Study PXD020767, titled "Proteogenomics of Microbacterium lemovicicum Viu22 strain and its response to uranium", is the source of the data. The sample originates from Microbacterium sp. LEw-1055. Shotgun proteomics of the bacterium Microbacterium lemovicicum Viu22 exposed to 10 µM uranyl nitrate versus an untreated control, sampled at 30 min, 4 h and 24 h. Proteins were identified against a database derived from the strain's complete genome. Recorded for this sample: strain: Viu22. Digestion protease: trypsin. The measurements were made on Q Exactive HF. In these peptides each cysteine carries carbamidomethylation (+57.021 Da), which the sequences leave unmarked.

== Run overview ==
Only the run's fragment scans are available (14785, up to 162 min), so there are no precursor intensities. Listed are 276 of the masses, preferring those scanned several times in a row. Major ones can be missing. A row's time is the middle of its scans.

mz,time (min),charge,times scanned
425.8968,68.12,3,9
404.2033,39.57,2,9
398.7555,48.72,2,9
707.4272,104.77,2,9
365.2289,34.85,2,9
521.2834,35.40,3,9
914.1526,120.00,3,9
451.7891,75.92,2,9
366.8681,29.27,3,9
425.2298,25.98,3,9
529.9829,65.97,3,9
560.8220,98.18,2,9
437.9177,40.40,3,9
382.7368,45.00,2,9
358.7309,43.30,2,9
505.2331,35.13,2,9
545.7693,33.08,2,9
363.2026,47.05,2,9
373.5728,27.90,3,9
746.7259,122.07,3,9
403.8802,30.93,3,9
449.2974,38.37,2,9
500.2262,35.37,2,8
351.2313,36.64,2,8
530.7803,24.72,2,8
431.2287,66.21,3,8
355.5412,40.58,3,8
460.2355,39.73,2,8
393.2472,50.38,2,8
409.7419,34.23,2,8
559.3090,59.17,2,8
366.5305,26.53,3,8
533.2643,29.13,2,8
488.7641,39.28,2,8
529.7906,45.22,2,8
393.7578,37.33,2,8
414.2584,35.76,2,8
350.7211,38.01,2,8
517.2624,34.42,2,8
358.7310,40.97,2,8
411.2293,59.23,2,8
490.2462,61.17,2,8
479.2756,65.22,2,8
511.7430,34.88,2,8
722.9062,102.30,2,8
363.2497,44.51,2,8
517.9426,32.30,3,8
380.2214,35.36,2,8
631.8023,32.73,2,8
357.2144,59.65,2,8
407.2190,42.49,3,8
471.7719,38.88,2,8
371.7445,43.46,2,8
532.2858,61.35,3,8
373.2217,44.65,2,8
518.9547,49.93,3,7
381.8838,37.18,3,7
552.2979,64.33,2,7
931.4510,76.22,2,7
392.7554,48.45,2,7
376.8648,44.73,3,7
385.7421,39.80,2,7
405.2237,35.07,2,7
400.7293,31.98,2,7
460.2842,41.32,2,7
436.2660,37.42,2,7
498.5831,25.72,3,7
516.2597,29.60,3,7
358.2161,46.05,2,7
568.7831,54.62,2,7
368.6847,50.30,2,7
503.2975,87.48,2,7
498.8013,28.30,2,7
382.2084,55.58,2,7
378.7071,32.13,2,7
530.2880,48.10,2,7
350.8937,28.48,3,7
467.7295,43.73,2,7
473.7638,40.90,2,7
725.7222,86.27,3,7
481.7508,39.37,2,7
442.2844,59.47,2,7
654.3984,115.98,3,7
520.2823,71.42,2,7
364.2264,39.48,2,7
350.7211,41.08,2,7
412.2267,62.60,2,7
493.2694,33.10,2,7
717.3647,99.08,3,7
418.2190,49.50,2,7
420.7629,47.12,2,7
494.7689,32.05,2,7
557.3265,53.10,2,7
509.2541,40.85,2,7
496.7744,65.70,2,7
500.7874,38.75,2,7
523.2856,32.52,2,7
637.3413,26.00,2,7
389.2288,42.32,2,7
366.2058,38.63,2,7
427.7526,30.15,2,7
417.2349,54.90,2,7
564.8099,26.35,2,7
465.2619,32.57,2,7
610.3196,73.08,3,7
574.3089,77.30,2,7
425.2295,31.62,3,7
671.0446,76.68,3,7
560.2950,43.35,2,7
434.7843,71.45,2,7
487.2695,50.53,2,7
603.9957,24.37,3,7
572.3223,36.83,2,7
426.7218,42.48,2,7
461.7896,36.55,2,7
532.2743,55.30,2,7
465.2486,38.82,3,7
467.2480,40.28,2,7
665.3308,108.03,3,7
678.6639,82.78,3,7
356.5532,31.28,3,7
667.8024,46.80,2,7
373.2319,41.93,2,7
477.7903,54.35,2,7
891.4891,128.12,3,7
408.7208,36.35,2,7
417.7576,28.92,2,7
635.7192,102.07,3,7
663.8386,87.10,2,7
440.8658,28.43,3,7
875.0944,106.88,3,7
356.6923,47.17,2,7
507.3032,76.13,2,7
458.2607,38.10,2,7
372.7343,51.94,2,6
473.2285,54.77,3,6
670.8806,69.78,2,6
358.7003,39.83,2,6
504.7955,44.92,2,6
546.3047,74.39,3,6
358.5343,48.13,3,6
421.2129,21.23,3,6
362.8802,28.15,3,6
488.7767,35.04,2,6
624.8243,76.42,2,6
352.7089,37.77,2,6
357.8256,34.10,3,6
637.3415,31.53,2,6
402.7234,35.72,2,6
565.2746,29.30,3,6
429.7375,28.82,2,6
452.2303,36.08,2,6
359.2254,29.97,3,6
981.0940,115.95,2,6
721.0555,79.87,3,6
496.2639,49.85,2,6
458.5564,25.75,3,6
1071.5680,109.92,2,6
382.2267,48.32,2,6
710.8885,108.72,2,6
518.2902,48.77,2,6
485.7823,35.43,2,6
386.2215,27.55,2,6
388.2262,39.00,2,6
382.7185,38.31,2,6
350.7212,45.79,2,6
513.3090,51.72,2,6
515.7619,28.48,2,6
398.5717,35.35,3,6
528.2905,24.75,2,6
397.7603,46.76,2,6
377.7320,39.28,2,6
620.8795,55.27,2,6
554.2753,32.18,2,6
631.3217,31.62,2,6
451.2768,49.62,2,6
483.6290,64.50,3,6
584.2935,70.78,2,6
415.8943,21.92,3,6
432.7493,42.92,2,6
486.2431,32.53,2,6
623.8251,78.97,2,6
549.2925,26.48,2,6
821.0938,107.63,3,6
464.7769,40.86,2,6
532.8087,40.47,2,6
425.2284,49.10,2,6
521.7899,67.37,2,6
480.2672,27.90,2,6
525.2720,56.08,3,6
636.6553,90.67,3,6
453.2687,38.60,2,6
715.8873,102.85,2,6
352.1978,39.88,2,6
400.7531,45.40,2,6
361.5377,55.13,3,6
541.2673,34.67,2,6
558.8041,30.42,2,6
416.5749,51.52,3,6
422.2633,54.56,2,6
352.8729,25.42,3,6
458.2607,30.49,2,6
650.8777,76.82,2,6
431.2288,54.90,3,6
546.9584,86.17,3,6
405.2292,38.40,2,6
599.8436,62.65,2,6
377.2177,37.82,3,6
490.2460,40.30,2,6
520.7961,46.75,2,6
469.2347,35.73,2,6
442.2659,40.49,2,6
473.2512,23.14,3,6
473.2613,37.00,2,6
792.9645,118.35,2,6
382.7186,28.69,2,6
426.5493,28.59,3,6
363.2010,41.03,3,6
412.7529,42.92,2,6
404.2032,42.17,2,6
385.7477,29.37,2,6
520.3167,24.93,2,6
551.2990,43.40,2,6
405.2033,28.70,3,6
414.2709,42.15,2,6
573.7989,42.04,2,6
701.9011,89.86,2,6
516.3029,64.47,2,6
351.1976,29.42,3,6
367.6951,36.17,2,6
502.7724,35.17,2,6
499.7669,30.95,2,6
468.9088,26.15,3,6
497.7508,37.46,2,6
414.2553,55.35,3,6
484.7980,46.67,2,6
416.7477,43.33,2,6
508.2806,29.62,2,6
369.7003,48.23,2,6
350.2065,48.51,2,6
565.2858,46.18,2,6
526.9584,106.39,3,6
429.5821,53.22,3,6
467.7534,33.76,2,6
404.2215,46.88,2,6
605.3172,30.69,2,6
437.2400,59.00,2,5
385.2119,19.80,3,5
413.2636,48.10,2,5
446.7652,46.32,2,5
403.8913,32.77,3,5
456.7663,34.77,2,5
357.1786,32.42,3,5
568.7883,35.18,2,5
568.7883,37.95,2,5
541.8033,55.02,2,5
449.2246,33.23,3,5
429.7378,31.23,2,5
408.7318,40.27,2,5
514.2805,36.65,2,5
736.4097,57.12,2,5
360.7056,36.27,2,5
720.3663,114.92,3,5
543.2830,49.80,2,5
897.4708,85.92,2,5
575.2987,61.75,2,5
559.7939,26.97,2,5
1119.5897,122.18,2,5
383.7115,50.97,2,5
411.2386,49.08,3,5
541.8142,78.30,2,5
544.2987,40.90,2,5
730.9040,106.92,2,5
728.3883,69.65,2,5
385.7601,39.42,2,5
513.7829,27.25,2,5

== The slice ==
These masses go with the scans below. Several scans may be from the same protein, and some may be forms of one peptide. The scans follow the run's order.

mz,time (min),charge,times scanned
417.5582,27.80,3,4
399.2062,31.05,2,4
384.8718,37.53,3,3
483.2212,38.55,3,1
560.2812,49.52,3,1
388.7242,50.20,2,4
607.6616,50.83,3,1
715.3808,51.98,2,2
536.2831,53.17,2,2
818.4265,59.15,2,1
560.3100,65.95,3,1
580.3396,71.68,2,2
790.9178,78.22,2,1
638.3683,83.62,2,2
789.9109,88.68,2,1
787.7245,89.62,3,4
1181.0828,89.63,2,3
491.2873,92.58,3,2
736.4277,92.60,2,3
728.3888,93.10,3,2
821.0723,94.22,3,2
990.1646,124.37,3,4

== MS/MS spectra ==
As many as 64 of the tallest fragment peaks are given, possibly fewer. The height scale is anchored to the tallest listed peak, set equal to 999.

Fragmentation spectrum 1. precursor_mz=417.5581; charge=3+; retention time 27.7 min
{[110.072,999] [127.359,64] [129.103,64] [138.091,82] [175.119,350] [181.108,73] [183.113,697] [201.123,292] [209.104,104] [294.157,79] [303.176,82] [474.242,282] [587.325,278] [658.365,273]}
Rank 1: EVAGVHALGGGGAR (90%)
Ions assigned: 110.072 = immonium H | 175.119 = y1 | 181.108 = int HA-CO | 201.123 = a2 | 209.104 = int HA | 294.157 = int GVH | 303.176 = y3 | 474.242 = y6 | 587.325 = y7 | 658.365 = y8

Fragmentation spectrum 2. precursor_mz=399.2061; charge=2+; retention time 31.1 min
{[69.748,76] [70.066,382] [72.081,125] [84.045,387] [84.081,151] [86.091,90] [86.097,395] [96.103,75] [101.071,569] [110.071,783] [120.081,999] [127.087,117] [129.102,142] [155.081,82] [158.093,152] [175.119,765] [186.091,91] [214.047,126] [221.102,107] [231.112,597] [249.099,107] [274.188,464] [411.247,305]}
Rank 1: none found

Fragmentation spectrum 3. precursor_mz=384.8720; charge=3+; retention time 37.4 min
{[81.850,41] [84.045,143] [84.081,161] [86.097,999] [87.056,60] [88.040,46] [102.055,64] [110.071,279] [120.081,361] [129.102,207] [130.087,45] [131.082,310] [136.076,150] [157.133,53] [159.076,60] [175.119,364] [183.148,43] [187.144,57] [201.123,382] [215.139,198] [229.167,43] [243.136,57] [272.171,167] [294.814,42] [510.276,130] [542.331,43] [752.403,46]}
Rank 1: SALEELPHTR (90%)
Ions assigned: 84.045 = immonium E-H2O | 86.097 = immonium L/I | 102.055 = immonium E | 110.071 = immonium H | 131.082 = a2 | 159.076 = b2 | 175.119 = y1 | 215.139 = int LE-CO | 243.136 = int LE | 510.276 = y4 | 752.403 = y6

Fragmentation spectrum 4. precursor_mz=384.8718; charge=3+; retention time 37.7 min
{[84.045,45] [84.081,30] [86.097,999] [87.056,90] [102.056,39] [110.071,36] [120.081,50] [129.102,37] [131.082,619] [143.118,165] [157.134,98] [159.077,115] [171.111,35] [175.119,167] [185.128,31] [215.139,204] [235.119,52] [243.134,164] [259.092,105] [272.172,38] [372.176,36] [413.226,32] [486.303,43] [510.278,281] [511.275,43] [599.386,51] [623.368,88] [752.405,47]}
Same precursor as scan 3 and at about the same time. The peaks in common include that scan's b2, y1, y4 and y6.
Rank 1: SALEELPHTR (99%)
Ions assigned: 84.045 = immonium E-H2O | 86.097 = immonium L/I | 102.056 = immonium E | 110.071 = immonium H | 131.082 = a2 | 157.134 = int AL-CO | 159.077 = b2 | 175.119 = y1 | 185.128 = int AL | 215.139 = int LE-CO | 235.119 = int PH | 243.134 = int LE | 259.092 = int EE | 372.176 = int LEE | 413.226 = y3 | 510.278 = y4 | 623.368 = y5 | 752.405 = y6

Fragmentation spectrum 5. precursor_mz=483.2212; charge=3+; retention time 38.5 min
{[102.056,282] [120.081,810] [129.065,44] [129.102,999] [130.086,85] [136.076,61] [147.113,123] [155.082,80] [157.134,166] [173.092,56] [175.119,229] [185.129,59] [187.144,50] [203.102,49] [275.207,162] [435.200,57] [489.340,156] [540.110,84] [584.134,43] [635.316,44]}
Rank 1: TTYEM(ox)MRSAWR (20%); alternatively TTYEMM(ox)RSAWR (15%); alternatively another sequence or form (65%)
Ions assigned for the first candidate: 102.056 = immonium E | 136.076 = immonium Y | 175.119 = y1 | 203.102 = b2

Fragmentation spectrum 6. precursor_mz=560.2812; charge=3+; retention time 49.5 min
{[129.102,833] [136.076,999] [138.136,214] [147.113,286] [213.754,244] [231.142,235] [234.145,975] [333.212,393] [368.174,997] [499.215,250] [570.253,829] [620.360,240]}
Rank 1: MVHMAPYTQSSIVSK (99%)
Ions assigned: 129.102 = y1-H2O | 136.076 = immonium Y | 147.113 = y1 | 234.145 = y2 | 333.212 = y3 | 368.174 = b3 | 499.215 = b4 | 570.253 = b5 | 620.360 = y6

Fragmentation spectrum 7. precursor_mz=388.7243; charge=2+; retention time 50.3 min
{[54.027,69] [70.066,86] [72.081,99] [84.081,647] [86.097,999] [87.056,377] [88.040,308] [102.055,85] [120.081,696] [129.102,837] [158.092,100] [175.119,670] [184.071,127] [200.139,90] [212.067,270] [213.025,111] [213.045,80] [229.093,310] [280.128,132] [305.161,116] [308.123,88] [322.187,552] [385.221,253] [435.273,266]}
Rank 1: not identified

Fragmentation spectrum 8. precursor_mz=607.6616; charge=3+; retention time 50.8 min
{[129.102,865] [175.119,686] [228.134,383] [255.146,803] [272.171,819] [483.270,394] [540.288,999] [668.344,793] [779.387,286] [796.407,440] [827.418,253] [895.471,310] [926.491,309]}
Rank 1: GKEGDIVAGVVQQGPNPR (90%)
Ions assigned: 175.119 = y1 | 228.134 = int VQ | 255.146 = y2-NH3 | 272.171 = y2 | 483.270 = y4 | 540.288 = y5 | 668.344 = y6 | 779.387 = y7-NH3 | 796.407 = y7 | 827.418 = b9 | 895.471 = y8 | 926.491 = b10

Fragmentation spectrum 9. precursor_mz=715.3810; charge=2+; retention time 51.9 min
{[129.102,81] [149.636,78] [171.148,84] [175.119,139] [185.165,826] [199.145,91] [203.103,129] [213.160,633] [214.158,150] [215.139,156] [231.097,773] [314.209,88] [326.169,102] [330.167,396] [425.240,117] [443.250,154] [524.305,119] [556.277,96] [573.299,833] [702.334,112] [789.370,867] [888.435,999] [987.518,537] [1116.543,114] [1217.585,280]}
Rank 1: VLTEVVSEPETAR (99%)
Ions assigned: 171.148 = int VV-CO | 175.119 = y1 | 185.165 = a2 | 199.145 = int VV | 203.103 = int TE-CO | 213.160 = b2 | 215.139 = int LT | 231.097 = int TE | 314.209 = b3 | 330.167 = int TEV | 425.240 = b4-H2O | 443.250 = b4 | 524.305 = b5-H2O | 556.277 = y5-NH3 | 573.299 = y5 | 702.334 = y6 | 789.370 = y7 | 888.435 = y8 | 987.518 = y9 | 1116.543 = y10 | 1217.585 = y11

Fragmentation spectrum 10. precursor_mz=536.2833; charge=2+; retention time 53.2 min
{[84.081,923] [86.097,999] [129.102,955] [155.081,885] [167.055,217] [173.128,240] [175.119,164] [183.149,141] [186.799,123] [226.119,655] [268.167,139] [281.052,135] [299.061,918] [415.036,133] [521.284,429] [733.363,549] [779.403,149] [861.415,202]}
Rank 1: LPGAPDAFQR (99%)
Ions assigned: 86.097 = immonium L/I | 175.119 = y1 | 183.149 = a2 | 226.119 = int PGA | 268.167 = b3 | 521.284 = y4 | 733.363 = y6 | 861.415 = y8

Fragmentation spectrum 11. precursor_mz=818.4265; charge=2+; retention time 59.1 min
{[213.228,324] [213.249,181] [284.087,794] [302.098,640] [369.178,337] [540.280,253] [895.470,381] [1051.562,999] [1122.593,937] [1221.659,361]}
Rank 1: EGDIVAGVVQQGPNPR (90%)
Ions assigned: 284.087 = b3-H2O | 302.098 = b3 | 540.280 = y5 | 895.470 = y8 | 1051.562 = y10 | 1122.593 = y11 | 1221.659 = y12

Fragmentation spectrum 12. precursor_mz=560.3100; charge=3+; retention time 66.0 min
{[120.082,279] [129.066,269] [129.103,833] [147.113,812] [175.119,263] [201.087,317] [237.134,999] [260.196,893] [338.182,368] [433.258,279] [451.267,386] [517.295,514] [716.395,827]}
Rank 1: VHTLVQDAVAQGAELK (90%)
Ions assigned: 129.066 = int GA | 129.103 = y1-H2O | 147.113 = y1 | 201.087 = int AE | 237.134 = b2 | 260.196 = y2 | 338.182 = b3 | 433.258 = b4-H2O | 451.267 = b4 | 517.295 = y5 | 716.395 = y7

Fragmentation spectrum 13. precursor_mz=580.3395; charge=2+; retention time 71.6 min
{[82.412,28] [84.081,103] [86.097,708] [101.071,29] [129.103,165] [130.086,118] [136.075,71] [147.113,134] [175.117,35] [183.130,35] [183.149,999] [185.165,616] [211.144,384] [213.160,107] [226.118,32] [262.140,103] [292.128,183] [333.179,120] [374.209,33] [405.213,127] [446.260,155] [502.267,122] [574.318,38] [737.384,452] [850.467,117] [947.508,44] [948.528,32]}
Rank 1: LVPIYQIADK (99%)
Ions assigned: 84.081 = immonium K-NH3 | 86.097 = immonium L/I | 101.071 = immonium Q | 129.103 = y1-H2O | 130.086 = y1-NH3 | 136.075 = immonium Y | 147.113 = y1 | 183.149 = int PI-CO | 185.165 = a2 | 211.144 = int PI | 213.160 = b2 | 262.140 = y2 | 292.128 = int YQ | 333.179 = y3 | 374.209 = int PIY | 405.213 = int IYQ | 446.260 = y4 | 502.267 = int PIYQ | 574.318 = y5 | 737.384 = y6 | 850.467 = y7

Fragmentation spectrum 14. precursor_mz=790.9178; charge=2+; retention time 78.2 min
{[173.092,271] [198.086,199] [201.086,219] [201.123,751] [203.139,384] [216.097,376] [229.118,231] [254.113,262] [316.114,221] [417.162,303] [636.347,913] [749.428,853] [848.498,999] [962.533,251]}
Rank 1: AAIATHALVNTAEDLA (90%)
Ions assigned: 173.092 = int AT | 198.086 = int NT-H2O | 201.086 = int AE | 201.123 = int DL-CO | 203.139 = y2 | 216.097 = int NT | 229.118 = int DL | 316.114 = int AED | 417.162 = int TAED | 636.347 = b7 | 749.428 = b8 | 848.498 = b9 | 962.533 = b10

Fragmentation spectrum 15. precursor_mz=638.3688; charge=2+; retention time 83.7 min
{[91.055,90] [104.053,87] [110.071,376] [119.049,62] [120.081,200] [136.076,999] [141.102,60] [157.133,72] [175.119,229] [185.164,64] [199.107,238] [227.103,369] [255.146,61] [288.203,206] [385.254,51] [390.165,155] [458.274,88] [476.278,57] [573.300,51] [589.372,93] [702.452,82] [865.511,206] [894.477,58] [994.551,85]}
Rank 1: LAPEYLLTVTR (99%)
Ions assigned: 136.076 = immonium Y | 157.133 = a2 | 175.119 = y1 | 199.107 = int PE-CO | 227.103 = int PE | 390.165 = int PEY | 458.274 = y4-H2O | 476.278 = y4 | 589.372 = y5 | 702.452 = y6 | 865.511 = y7 | 994.551 = y8

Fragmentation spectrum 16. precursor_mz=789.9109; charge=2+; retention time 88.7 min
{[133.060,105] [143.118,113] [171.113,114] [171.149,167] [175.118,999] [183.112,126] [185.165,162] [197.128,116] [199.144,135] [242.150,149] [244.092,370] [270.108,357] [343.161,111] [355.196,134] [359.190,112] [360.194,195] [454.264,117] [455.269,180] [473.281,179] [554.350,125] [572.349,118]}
Rank 1: IQTYDETAALLGAGR (60%); alternatively another sequence or form (40%)
Ions assigned: 175.118 = y1 | 242.150 = b2 | 360.194 = y4 | 473.281 = y5

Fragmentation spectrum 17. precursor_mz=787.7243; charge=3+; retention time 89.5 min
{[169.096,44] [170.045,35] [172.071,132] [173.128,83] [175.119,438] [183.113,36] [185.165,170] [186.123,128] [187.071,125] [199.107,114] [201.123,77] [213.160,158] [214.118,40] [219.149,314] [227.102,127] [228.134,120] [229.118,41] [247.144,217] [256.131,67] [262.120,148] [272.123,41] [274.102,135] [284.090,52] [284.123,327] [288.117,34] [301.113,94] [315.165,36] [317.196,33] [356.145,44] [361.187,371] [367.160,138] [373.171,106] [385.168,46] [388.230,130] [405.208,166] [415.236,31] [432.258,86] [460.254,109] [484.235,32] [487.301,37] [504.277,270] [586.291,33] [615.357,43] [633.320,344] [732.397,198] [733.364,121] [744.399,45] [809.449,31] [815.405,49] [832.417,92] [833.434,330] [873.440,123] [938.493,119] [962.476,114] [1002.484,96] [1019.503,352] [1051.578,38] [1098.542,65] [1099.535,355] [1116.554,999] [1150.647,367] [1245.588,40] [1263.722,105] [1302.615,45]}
Rank 1: VFNVTGDVLNGEPGETVEVTER (99%)
Ions assigned: 172.071 = int NG | 173.128 = int VT-CO | 175.119 = y1 | 183.113 = int VT-H2O | 186.123 = int NV-CO | 187.071 = int GE | 199.107 = int EP-CO | 201.123 = int VT | 214.118 = int NV | 219.149 = a2 | 227.102 = int EP | 228.134 = int LN | 229.118 = int VE | 247.144 = b2 | 262.120 = int FN | 272.123 = int GDV | 274.102 = int TGD | 284.123 = int GEP | 288.117 = int GET | 301.113 = int NGE | 315.165 = int NVT | 361.187 = b3 | 373.171 = int VTGD | 385.168 = int PGET | 405.208 = y3 | 432.258 = a4 | 460.254 = b4 | 504.277 = y4 | 633.320 = y5 | 832.417 = b8 | 833.434 = y7 | 962.476 = y8 | 1002.484 = y9-NH3 | 1019.503 = y9 | 1099.535 = b11-NH3 | 1302.615 = y12
Further peaks fit a co-eluting peptide: VLVERPDLLDLPEEEQVAAAR, charge 3, m/z 788.09; its peaks: 213.160 = b2 | 388.230 = y4 | 487.301 = y5 | 615.357 = y6 | 744.399 = y7 | 809.449 = b7 | 873.440 = y8 | 1150.647 = b10 | 1263.722 = b11

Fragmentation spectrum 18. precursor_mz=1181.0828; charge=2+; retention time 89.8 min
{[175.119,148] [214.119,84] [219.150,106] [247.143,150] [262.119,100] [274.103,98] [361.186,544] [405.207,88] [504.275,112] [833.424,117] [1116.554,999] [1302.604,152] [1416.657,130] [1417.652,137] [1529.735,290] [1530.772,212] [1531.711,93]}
Same neutral mass as scan 17, at another charge and at about the same time. Recurring here: scan 17's b2, b3, y1, y3, y4, y7 and y12.
Rank 1: VFNVTGDVLNGEPGETVEVTER (90%)
Ions assigned: 175.119 = y1 | 214.119 = int NV | 219.150 = a2 | 247.143 = b2 | 262.119 = int FN | 274.103 = int TGD | 361.186 = b3 | 405.207 = y3 | 504.275 = y4 | 833.424 = y7 | 1116.554 = b11 | 1302.604 = y12 | 1416.657 = y13 | 1417.652 = y13 13C | 1529.735 = y14

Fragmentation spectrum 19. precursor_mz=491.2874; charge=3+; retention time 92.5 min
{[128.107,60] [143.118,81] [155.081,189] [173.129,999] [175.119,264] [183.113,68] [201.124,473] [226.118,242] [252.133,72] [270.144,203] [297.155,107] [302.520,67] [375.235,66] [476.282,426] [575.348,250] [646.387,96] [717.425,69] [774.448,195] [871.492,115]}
Rank 1: SLLSSIPGAAVTSIR (99%)
Ions assigned: 155.081 = int PG | 173.129 = a2 | 175.119 = y1 | 183.113 = b2-H2O | 201.124 = b2 | 226.118 = int PGA | 297.155 = int PGAA | 375.235 = y3 | 476.282 = y4 | 575.348 = y5 | 646.387 = y6 | 717.425 = y7 | 774.448 = y8 | 871.492 = y9

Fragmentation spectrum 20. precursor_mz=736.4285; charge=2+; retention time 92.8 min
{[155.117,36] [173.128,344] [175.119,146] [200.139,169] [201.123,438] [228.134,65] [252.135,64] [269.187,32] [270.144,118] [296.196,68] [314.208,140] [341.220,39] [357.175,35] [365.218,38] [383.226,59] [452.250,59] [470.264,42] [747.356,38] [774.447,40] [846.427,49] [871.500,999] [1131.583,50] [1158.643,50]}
The same neutral mass as scan 19, at another charge and at about the same time. Recurring here: that scan's b2, y1, y8 and y9.
Rank 1: SLLSSIPGAAVTSIR (90%)
Ions assigned: 173.128 = a2 | 175.119 = y1 | 201.123 = b2 | 296.196 = b3-H2O | 314.208 = b3 | 383.226 = b4-H2O | 470.264 = b5-H2O | 774.447 = y8 | 871.500 = y9 | 1158.643 = y12

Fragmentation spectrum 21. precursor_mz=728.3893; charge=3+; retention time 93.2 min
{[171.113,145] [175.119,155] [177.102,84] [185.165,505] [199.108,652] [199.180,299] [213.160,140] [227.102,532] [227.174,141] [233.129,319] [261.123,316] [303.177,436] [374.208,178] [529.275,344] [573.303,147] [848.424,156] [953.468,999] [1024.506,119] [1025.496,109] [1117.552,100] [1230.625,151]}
Rank 1: IVPYLAQAGFVAPEPTPEQR (90%)
Ions assigned: 171.113 = int VA | 175.119 = y1 | 185.165 = a2 | 199.108 = int PT | 213.160 = b2 | 227.102 = int PE | 233.129 = int PY-CO | 261.123 = int PY | 303.177 = y2 | 374.208 = int PYL | 529.275 = y4 | 573.303 = int PYLAQ | 953.468 = y8 | 1024.506 = y9

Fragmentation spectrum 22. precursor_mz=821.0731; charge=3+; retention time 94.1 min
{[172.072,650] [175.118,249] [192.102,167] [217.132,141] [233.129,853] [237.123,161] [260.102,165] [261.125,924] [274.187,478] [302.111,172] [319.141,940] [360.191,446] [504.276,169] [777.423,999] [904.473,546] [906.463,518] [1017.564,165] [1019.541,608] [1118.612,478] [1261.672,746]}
Rank 1: NGFALDGASHTEPFLGETLTEVR (90%)
Ions assigned: 172.072 = b2 | 175.118 = y1 | 274.187 = y2 | 302.111 = b3-NH3 | 319.141 = b3 | 504.276 = y4 | 904.473 = y8 | 1017.564 = y9 | 1261.672 = y11

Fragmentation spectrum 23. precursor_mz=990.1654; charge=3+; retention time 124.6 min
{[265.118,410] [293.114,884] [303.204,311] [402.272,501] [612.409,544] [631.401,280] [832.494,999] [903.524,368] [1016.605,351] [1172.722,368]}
Rank 1: EYISPTDQGFQDAMNVGVLAGYPIVGVK (90%)
Ions assigned: 265.118 = a2 | 293.114 = b2 | 303.204 = y3 | 402.272 = y4 | 612.409 = y6 | 832.494 = y8 | 903.524 = y9 | 1016.605 = y10

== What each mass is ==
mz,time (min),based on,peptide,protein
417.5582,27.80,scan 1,EVAGVHALGGGGAR,-
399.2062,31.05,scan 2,unknown,-
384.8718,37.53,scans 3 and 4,SALEELPHTR,-
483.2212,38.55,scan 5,TTYEM(ox)MRSAWR (only a guess),-
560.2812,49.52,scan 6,MVHMAPYTQSSIVSK,-
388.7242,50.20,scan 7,unknown,-
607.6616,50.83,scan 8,GKEGDIVAGVVQQGPNPR,nusA
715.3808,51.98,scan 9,VLTEVVSEPETAR,-
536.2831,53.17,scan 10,LPGAPDAFQR,-
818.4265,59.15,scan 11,EGDIVAGVVQQGPNPR,nusA
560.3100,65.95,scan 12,VHTLVQDAVAQGAELK,-
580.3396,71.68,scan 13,LVPIYQIADK,-
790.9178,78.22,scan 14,AAIATHALVNTAEDLA,-
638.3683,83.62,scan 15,LAPEYLLTVTR,-
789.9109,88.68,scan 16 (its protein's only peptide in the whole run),IQTYDETAALLGAGR (uncertain),"ABC transporter (A0A2T7WFR3), if the peptide is right (rests on one peptide)"
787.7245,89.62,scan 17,VFNVTGDVLNGEPGETVEVTER,-
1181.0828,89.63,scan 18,VFNVTGDVLNGEPGETVEVTER,-
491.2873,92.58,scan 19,SLLSSIPGAAVTSIR,a variant or close relative of DNA-directed RNA polymerase subunit alpha (A0ACD4B485)
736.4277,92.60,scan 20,SLLSSIPGAAVTSIR,a variant or close relative of DNA-directed RNA polymerase subunit alpha (A0ACD4B485)
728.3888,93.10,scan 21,IVPYLAQAGFVAPEPTPEQR,-
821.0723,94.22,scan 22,NGFALDGASHTEPFLGETLTEVR,-
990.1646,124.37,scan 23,EYISPTDQGFQDAMNVGVLAGYPIVGVK,-

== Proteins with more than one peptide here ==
- Scans 8 and 11: 2 peptides of Transcription termination/antitermination protein NusA (nusA, A0A147EXU5, Microbacterium testaceum). These scans cover residues 113-130 of its 329 residues.